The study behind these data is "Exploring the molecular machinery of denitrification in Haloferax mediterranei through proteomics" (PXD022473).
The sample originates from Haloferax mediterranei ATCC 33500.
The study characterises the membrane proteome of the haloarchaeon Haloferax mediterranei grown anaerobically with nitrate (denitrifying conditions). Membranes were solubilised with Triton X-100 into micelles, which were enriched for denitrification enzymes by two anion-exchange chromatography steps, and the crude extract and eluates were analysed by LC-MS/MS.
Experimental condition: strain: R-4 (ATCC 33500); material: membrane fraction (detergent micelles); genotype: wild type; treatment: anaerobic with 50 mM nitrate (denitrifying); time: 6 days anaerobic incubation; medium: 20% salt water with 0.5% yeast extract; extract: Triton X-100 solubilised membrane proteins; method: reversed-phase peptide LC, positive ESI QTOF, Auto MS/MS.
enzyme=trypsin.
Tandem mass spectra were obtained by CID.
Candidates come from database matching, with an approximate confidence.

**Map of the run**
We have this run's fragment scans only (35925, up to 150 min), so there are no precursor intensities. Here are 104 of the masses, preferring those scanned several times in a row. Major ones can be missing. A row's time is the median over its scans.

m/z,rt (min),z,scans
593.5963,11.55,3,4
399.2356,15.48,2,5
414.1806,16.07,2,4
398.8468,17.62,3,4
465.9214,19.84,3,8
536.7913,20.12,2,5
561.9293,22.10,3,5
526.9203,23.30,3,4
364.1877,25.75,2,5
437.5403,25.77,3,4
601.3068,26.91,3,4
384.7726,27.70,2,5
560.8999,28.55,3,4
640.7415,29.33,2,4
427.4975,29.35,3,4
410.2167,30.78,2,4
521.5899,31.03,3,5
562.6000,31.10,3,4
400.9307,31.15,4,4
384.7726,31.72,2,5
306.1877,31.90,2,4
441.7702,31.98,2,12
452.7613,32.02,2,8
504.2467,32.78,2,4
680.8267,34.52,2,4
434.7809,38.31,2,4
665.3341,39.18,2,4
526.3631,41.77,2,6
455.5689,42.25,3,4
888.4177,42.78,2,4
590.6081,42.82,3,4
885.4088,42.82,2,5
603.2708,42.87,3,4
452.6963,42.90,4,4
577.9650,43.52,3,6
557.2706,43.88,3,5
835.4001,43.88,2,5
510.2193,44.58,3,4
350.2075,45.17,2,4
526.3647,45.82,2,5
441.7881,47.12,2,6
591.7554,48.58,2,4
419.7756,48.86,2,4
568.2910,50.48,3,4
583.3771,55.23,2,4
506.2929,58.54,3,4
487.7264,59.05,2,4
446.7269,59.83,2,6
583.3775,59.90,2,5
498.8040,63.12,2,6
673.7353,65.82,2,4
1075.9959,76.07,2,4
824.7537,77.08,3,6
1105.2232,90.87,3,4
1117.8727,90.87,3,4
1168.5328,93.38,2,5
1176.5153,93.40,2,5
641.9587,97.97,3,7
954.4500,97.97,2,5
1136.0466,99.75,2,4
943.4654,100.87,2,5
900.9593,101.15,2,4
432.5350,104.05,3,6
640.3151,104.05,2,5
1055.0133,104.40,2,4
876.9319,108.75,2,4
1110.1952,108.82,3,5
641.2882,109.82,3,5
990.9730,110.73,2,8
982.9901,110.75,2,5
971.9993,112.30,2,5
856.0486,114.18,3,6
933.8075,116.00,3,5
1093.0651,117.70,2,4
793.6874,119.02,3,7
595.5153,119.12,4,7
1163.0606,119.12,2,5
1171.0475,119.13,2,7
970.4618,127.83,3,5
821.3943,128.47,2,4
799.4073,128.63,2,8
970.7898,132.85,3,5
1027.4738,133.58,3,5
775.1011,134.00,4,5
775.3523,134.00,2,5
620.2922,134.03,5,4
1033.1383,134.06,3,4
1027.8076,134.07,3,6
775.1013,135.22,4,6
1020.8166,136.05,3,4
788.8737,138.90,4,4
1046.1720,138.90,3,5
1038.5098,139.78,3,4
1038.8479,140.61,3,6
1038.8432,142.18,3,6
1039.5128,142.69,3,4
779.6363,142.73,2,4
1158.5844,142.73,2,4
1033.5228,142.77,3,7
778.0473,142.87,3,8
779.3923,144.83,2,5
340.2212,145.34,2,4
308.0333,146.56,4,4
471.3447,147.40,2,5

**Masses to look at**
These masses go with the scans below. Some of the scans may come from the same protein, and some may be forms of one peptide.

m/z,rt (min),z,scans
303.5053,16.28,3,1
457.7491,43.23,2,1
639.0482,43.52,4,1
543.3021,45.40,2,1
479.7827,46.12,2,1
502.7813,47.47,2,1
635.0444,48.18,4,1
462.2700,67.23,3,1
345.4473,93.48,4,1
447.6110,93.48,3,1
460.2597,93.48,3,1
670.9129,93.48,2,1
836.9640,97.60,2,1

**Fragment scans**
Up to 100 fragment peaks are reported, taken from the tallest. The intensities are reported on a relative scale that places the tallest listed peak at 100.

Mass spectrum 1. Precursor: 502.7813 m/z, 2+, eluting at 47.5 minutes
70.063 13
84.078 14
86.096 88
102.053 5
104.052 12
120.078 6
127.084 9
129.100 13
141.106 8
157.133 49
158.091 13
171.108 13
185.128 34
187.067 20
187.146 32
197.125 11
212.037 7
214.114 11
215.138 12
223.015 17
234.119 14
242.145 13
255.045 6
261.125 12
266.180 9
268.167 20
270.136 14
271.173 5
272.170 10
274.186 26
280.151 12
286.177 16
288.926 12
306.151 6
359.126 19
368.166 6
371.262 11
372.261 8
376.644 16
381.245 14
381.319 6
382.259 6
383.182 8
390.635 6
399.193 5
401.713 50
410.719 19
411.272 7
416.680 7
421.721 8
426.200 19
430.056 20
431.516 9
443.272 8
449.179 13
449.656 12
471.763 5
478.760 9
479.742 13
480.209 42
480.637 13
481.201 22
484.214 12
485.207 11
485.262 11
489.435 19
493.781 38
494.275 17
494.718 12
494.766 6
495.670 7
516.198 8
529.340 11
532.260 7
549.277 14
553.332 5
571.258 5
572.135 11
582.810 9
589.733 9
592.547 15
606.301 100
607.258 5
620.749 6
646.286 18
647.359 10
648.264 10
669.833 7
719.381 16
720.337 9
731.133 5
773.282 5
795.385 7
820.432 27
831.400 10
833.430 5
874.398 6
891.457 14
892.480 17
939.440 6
Likeliest peptide: IATLGSVGMR
Conf.: 0.98
Protein: Imidazolonepropionase (hutI, I3RB42)
Peak annotations:
549.277: y5
606.301: y6 +G
719.381: y7 +L
820.432: y8 +T
410.719: y8^2
891.457: y9 +A
185.128: b2 +IA
286.177: b3 +T
158.091: y1-NH3
532.260: y5-NH3
401.713: y8-H2O^2
268.167: b3-H2O
381.245: b4-H2O
157.133: a2
493.781: parent-H2O^2
494.275: parent-NH3^2
86.096: imm. L/I
104.052: imm. M

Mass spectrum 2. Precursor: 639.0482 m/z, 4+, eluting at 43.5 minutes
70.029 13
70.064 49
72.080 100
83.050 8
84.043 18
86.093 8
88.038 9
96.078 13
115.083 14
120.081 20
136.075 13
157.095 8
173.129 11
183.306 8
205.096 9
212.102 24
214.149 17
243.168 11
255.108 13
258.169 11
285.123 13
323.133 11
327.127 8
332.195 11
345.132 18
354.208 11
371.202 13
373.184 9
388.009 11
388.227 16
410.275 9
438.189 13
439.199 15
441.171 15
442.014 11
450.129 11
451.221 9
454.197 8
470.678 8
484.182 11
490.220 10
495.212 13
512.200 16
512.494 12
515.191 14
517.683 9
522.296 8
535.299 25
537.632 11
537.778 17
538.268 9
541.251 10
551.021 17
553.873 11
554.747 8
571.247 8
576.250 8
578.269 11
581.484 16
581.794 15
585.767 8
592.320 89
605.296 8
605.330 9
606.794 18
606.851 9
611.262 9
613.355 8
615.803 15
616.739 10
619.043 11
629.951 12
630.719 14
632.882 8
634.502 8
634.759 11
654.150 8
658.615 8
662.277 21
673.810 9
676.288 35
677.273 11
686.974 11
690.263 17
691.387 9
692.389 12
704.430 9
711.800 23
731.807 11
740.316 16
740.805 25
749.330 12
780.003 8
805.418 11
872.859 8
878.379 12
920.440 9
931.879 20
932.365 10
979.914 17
Likeliest peptide: TVEM[Oxidation]HHEEVDQAGPGDNVGFNVR
Conf.: 0.90
Protein: Elongation factor 1-alpha (tef1A, I3R1H3)
Peak annotations:
388.227: y3 +NVR
535.299: y4 +F
592.320: y5 +G
691.387: y6 +V
805.418: y7 +N
920.440: y8 +D
537.778: y10^2 +PG
554.747: b9^2
676.288: b11^2 +DQ
711.800: b12^2 +A
740.316: b13^2 +G
931.879: b17^2
371.202: y3-NH3
731.807: b13-NH3^2
173.129: a2
212.102: internal GPG
327.127: internal GPGD
70.064: imm. P
72.080: imm. V
88.038: imm. D
120.081: imm. F

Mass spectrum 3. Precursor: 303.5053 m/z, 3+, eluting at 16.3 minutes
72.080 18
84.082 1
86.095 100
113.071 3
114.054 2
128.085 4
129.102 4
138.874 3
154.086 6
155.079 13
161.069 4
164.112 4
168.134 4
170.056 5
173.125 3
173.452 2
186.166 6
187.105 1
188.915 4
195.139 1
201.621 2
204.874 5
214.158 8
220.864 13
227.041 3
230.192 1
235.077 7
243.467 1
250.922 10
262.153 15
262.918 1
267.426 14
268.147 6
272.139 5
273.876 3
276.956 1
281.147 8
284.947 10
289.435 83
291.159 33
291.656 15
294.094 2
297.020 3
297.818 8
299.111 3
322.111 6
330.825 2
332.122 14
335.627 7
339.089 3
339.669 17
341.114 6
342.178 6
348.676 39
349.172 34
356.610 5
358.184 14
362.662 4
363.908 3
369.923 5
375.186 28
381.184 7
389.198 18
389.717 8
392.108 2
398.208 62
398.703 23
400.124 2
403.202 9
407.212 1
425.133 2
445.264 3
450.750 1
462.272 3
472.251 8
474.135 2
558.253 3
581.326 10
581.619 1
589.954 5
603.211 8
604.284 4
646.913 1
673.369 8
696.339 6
Likeliest peptide: no confident match

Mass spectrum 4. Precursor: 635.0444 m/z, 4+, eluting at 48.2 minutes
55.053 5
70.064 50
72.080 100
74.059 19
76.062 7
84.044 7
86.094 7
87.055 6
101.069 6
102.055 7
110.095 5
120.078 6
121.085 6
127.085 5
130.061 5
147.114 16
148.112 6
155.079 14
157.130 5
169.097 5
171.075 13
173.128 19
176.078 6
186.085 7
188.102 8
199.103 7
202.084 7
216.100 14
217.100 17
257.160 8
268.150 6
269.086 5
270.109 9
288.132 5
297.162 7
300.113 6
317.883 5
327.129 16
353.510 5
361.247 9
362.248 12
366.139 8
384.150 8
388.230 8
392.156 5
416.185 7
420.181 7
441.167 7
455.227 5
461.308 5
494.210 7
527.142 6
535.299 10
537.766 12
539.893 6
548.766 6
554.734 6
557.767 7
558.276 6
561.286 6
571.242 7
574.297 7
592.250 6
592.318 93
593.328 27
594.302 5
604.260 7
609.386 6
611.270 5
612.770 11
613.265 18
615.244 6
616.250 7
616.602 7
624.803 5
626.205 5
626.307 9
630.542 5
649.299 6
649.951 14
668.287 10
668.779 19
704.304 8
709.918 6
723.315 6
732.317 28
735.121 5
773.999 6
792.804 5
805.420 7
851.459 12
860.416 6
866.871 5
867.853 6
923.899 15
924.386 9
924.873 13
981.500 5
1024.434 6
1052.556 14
Relative to scan 2, this peptide measures about 16.02 Da lighter. Shared peaks include that scan's y3, y4, y5, y7 and y10^2. Shifted by that mass, divided by the ion's charge: scan 2's b11^2 to 668.287, b13^2 to 732.317.
Likeliest peptide: TVEMHHEEVDQAGPGDNVGFNVR
Conf.: 0.90
Protein: Elongation factor 1-alpha (tef1A, I3R1H3)
Peak annotations:
388.230: y3 +NVR
535.299: y4 +F
268.150: y4^2
592.318: y5 +G
805.420: y7 +NV
537.766: y10^2 +PGD
604.260: b10^2
668.287: b11^2 +Q
732.317: b13^2 +AG
539.893: b15^3 +PG
866.871: b16^2 +D
923.899: b17^2 +N
616.250: b17^3
257.160: y2-NH3
557.767: y11-NH3^2
723.315: b13-H2O^2
74.059: a1
173.128: a2
630.542: parent-H2O^4
270.109: internal PGD
327.129: internal GPGD
384.150: internal PGDN
70.064: imm. P
72.080: imm. V
84.044: imm. E-H2O
87.055: imm. N
102.055: imm. E
120.078: imm. F

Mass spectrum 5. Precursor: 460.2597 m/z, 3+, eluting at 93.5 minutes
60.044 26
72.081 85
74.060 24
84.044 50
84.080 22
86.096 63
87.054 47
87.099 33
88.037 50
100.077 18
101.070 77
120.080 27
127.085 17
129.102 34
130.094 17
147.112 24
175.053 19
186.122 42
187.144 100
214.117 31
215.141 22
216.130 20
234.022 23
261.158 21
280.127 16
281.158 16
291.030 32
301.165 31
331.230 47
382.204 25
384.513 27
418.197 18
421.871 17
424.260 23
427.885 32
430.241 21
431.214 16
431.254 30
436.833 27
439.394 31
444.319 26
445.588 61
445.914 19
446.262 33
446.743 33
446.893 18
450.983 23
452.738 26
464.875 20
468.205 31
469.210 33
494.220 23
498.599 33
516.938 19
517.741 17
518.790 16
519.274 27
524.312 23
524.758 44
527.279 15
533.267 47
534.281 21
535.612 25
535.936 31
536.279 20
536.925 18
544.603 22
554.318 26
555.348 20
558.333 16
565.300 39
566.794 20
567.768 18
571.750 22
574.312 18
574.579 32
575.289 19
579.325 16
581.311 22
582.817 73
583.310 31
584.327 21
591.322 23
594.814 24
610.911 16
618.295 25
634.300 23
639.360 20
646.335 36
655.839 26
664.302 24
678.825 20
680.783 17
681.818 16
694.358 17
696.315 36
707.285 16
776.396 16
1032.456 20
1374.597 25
Likeliest peptide: unassigned

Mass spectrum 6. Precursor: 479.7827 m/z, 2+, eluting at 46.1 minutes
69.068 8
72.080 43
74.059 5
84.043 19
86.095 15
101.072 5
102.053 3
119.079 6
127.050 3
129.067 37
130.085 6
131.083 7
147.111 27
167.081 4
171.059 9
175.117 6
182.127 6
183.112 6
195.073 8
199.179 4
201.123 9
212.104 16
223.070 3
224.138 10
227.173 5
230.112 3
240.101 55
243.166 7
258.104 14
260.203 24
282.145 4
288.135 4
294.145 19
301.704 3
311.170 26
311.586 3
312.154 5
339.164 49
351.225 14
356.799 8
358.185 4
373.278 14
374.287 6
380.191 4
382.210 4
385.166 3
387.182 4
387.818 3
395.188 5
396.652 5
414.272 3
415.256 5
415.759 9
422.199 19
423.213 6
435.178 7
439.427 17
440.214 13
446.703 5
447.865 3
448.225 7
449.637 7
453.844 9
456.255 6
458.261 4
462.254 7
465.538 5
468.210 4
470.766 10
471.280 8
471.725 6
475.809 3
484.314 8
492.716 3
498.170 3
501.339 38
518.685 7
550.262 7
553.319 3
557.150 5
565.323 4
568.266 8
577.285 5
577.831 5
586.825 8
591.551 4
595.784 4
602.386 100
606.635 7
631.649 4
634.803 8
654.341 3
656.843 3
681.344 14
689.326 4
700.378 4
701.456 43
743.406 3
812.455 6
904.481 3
Likeliest peptide: EQVTQLLK
Conf.: 0.99
Protein: Elongation factor 1-alpha (tef1A, I3R1H3)
Peak annotations:
147.111: y1 +K
373.278: y3 +LL
501.339: y4 +Q
602.386: y5 +T
701.456: y6 +V
351.225: y6^2
415.256: y7^2 +Q
258.104: b2 +EQ
812.455: b7
130.085: y1-NH3
243.166: y2-NH3
484.314: y4-NH3
240.101: b2-H2O
339.164: b3-H2O
440.214: b4-H2O
568.266: b5-H2O
681.344: b6-H2O
102.053: a1
230.112: a2
470.766: parent-H2O^2
183.112: internal VT-H2O
199.179: internal LL-CO
201.123: internal VT
227.173: internal LL
72.080: imm. V
74.059: imm. T
84.043: imm. E-H2O
86.095: imm. L/I
101.072: imm. Q

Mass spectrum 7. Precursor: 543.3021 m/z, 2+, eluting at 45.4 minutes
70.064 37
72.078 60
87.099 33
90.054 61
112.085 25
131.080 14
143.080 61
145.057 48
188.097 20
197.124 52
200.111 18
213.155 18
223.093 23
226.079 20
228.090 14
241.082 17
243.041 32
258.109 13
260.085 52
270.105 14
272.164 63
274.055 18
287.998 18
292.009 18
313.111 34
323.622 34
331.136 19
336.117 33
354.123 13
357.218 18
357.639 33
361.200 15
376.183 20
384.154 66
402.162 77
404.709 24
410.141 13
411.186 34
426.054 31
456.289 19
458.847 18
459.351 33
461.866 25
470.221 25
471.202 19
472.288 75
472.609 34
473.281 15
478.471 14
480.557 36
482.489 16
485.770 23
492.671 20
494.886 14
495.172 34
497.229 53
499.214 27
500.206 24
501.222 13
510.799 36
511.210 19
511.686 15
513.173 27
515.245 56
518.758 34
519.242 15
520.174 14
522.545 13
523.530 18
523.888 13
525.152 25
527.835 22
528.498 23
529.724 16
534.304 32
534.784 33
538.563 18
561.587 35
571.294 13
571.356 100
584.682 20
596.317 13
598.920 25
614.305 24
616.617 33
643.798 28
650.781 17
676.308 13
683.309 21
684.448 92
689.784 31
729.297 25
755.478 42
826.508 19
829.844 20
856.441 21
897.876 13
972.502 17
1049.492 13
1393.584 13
Likeliest peptide: SGDAAIVTVRP
Conf.: 0.99
Protein: Elongation factor 1-alpha (tef1A, I3R1H3)
Peak annotations:
472.288: y4
571.356: y5 +V
684.448: y6 +I
755.478: y7 +A
826.508: y8 +A
260.085: b3 +SGD
402.162: b5 +AA
515.245: b6 +I
485.770: b10^2
313.111: b4-H2O
384.154: b5-H2O
497.229: b6-H2O
534.784: parent-NH3^2
258.109: internal DAA
70.064: imm. P
112.085: imm. R-NH3

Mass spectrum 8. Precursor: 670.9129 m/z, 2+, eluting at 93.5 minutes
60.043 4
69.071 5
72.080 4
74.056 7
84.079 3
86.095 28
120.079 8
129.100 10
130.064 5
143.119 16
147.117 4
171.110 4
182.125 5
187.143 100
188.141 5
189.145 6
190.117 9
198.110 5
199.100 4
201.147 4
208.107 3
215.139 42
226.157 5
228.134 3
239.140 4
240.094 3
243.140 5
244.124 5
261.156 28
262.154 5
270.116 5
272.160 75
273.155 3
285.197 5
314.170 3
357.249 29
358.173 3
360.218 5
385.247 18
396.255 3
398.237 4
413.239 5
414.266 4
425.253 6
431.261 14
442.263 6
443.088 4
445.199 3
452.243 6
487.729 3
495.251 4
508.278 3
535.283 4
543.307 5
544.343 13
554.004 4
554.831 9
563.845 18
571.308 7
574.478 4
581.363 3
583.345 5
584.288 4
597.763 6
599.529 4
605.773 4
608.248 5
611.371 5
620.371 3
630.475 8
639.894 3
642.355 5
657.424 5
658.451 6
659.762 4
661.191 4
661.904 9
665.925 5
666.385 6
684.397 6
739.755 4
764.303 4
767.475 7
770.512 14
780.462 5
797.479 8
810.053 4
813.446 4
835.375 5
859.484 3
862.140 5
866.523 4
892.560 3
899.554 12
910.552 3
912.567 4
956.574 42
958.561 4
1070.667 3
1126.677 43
Likeliest peptide: TLGIGELIIAVNK
Conf.: 0.99
Protein: Elongation factor 1-alpha (tef1A, I3R1H3)
Peak annotations:
261.156: y2 +NK
360.218: y3 +V
431.261: y4 +A
544.343: y5 +I
657.424: y6 +I
770.512: y7 +L
899.554: y8 +E
956.574: y9 +G
1126.677: y11 +GI
563.845: y11^2
215.139: b2 +TL
272.160: b3 +G
385.247: b4 +I
442.263: b5 +G
571.308: b6 +E
684.397: b7 +L
797.479: b8 +I
910.552: b9 +I
129.100: y1-H2O
244.124: y2-NH3
554.831: y11-H2O^2
666.385: b7-H2O
892.560: b9-H2O
187.143: a2
357.249: a4
661.904: parent-H2O^2
228.134: internal GIG
398.237: internal IAVN
413.239: internal IGEL
72.080: imm. V
86.095: imm. L/I

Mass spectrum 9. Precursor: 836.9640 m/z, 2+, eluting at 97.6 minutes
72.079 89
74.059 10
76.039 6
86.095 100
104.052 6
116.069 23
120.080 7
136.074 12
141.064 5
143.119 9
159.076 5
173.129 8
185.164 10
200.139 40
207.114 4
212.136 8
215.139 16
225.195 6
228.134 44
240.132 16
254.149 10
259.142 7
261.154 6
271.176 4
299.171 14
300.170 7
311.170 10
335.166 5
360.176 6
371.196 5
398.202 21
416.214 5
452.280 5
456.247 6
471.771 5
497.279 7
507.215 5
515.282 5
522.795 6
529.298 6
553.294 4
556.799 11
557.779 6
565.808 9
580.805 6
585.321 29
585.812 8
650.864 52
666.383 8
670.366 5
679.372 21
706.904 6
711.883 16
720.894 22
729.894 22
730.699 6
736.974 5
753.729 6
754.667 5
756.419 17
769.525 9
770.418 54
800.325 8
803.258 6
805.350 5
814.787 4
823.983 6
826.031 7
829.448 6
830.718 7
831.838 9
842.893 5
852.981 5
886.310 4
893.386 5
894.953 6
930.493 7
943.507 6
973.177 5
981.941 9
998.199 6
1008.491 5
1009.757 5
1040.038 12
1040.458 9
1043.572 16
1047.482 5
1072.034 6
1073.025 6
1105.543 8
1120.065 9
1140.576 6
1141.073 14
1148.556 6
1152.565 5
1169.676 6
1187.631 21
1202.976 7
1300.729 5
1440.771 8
Likeliest peptide: LPIQDVYTISGIGTVP
Conf.: 0.70
Lower-ranked matches: IPIQDVYTISGIGTVP (confidence 0.25)
The sequence fits with Ile and with Leu.
Protein: Elongation factor 1-alpha (tef1A, I3R1H3)
Peak annotations, taking the likeliest candidate:
116.069: y1 +P
215.139: y2 +V
452.280: b4
666.383: b6 +DV
829.448: b7 +Y
930.493: b8 +T
1043.572: b9 +I
1187.631: b11 +SG
1300.729: b12 +I
1440.771: b14-H2O
228.134: internal GIG
456.247: internal IQDV
72.079: imm. V
74.059: imm. T
86.095: imm. L/I
136.074: imm. Y

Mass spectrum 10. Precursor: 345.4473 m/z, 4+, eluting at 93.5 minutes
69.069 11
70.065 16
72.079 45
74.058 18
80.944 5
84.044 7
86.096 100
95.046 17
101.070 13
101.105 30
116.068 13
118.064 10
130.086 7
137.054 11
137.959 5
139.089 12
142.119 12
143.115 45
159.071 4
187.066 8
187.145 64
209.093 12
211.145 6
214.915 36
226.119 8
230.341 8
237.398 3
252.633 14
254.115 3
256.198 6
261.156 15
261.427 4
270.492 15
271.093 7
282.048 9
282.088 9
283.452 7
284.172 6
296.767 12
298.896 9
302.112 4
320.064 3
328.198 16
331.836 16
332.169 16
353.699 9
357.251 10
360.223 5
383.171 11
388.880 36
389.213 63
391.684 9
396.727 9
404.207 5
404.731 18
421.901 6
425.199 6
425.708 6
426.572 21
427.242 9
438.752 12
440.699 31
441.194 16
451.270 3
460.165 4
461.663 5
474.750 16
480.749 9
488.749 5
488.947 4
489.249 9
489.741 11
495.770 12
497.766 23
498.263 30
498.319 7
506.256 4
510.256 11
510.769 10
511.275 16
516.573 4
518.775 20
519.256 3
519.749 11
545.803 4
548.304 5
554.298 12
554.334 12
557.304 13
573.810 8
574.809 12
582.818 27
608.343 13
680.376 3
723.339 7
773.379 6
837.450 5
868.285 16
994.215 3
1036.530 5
Likeliest peptide: unknown

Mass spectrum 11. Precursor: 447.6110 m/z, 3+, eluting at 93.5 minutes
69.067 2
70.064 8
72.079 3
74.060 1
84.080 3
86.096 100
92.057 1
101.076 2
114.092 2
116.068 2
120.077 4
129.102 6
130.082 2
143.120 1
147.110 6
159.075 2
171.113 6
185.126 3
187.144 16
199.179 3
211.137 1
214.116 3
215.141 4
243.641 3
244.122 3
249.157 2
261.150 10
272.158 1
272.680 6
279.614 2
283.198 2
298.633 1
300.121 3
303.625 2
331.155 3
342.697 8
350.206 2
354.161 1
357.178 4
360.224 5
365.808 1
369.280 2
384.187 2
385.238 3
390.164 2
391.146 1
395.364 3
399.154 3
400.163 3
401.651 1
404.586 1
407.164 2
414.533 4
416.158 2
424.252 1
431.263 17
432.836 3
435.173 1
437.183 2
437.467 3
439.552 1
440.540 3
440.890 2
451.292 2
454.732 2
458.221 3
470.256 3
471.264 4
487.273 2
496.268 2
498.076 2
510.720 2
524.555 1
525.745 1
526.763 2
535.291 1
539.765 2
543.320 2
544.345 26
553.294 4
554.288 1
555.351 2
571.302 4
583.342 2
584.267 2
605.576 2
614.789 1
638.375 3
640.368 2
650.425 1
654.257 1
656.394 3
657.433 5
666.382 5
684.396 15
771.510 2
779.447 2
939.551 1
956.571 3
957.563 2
The same neutral mass as scan 8, in a different charge state and at about the same time. The peaks in common include scan 8's b4, b6, b7, y3, y4, y5, y6 and y9.
Likeliest peptide: TLGIGELIIAVNK
Conf.: 0.99
Protein: Elongation factor 1-alpha (tef1A, I3R1H3)
Peak annotations:
147.110: y1 +K
74.060: y1^2
360.224: y3 +VN
431.263: y4 +A
544.345: y5 +I
272.680: y5^2
657.433: y6 +I
956.571: y9 +GEL
215.141: b2 +TL
272.158: b3 +G
385.238: b4 +I
571.302: b6 +GE
684.396: b7 +L
129.102: y1-H2O
939.551: y9-NH3
424.252: b5-H2O
553.294: b6-H2O
666.382: b7-H2O
187.144: a2
656.394: a7
171.113: internal LG
357.178: internal GIGE
72.079: imm. V
84.080: imm. K-NH3
86.096: imm. L/I

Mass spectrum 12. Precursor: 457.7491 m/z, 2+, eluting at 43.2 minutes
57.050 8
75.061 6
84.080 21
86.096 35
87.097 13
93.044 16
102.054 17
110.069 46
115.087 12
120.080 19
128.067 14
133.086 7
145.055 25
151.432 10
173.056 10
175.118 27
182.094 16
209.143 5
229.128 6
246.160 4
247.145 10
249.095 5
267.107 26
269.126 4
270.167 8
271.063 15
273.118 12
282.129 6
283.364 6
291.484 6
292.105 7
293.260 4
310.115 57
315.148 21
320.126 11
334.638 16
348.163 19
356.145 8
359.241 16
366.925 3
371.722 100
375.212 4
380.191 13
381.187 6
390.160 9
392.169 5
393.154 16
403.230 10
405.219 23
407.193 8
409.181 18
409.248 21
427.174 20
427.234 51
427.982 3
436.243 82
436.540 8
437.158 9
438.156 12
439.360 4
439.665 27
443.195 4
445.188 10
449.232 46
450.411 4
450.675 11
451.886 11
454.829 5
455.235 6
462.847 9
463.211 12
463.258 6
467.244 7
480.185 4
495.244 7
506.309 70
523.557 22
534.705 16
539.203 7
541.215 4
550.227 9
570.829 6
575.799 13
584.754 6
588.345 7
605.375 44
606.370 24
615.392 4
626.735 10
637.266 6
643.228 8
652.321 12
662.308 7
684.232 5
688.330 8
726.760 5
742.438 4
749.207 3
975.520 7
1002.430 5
Likeliest peptide: [Carbamyl]-EHVFLAR
Conf.: 0.90
Protein: Elongation factor 1-alpha (tef1A, I3R1H3)
Peak annotations:
175.118: y1 +R
246.160: y2 +A
359.241: y3 +L
506.309: y4 +F
605.375: y5 +V
742.438: y6 +H
371.722: y6^2
173.056: b1 +[Carbamyl]-E
310.115: b2 +H
409.181: b3 +V
229.128: y2-NH3
588.345: y5-NH3
292.105: b2-H2O
381.187: a3
449.232: parent-NH3^2
86.096: imm. L/I
102.054: imm. E
110.069: imm. H
120.080: imm. F

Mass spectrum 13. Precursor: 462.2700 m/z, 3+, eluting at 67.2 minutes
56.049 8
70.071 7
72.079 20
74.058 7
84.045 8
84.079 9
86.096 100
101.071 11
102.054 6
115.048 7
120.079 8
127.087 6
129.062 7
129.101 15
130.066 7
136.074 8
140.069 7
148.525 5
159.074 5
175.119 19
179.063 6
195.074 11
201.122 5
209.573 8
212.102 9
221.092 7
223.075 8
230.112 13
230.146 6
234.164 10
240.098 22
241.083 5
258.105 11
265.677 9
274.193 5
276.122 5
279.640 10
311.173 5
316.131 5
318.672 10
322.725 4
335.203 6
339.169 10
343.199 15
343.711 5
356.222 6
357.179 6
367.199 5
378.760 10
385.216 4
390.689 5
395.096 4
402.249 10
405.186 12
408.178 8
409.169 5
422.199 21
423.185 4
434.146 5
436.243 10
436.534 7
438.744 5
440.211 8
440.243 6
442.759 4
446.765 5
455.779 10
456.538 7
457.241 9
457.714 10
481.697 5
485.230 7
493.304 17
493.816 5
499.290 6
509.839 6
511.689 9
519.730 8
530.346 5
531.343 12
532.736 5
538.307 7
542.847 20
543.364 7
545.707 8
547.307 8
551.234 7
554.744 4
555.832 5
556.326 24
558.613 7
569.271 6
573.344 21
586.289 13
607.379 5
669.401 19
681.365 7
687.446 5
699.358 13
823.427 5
Likeliest peptide: EQVTQLLK[Carbamyl]QVR
Conf.: 0.90
Protein: Elongation factor 1-alpha (tef1A, I3R1H3)
Peak annotations:
175.119: y1 +R
274.193: y2 +V
402.249: y3 +Q
573.344: y4 +K[Carbamyl]
258.105: b2 +EQ
357.179: b3 +V
586.289: b5 +TQ
699.358: b6 +L
385.216: y3-NH3
556.326: y4-NH3
669.401: y5-NH3
335.203: y5-NH3^2
455.779: y7-NH3^2
555.832: y9-NH3^2
240.098: b2-H2O
241.083: b2-NH3
339.169: b3-H2O
440.211: b4-H2O
681.365: b6-H2O
547.307: b9-H2O^2
102.054: a1
230.112: a2
343.199: internal TQL
457.241: internal QVTQ
72.079: imm. V
84.045: imm. E-H2O
86.096: imm. L/I
101.071: imm. Q

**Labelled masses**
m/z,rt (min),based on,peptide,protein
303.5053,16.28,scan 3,unknown,-
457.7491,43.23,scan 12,[Carbamyl]-EHVFLAR,tef1A
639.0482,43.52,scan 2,TVEM[Oxidation]HHEEVDQAGPGDNVGFNVR,tef1A
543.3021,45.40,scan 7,SGDAAIVTVRP,tef1A
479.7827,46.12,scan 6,EQVTQLLK,tef1A
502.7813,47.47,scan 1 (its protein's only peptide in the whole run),IATLGSVGMR,hutI (rests on one peptide)
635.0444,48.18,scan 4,TVEMHHEEVDQAGPGDNVGFNVR,tef1A
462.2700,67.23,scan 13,EQVTQLLK[Carbamyl]QVR,tef1A
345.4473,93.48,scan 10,unknown,-
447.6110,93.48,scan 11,TLGIGELIIAVNK,tef1A
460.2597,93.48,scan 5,unknown,-
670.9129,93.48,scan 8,TLGIGELIIAVNK,tef1A
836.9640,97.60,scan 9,LPIQDVYTISGIGTVP (I or L uncertain),tef1A

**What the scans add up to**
- Scans 2, 4, 6, 7, 8, 9, 11, 12 and 13: 7 peptides of Elongation factor 1-alpha (tef1A, I3R1H3). These scans cover residues 127-146, 162-172, 226-241, 269-291 and 373-383 of its 421 residues.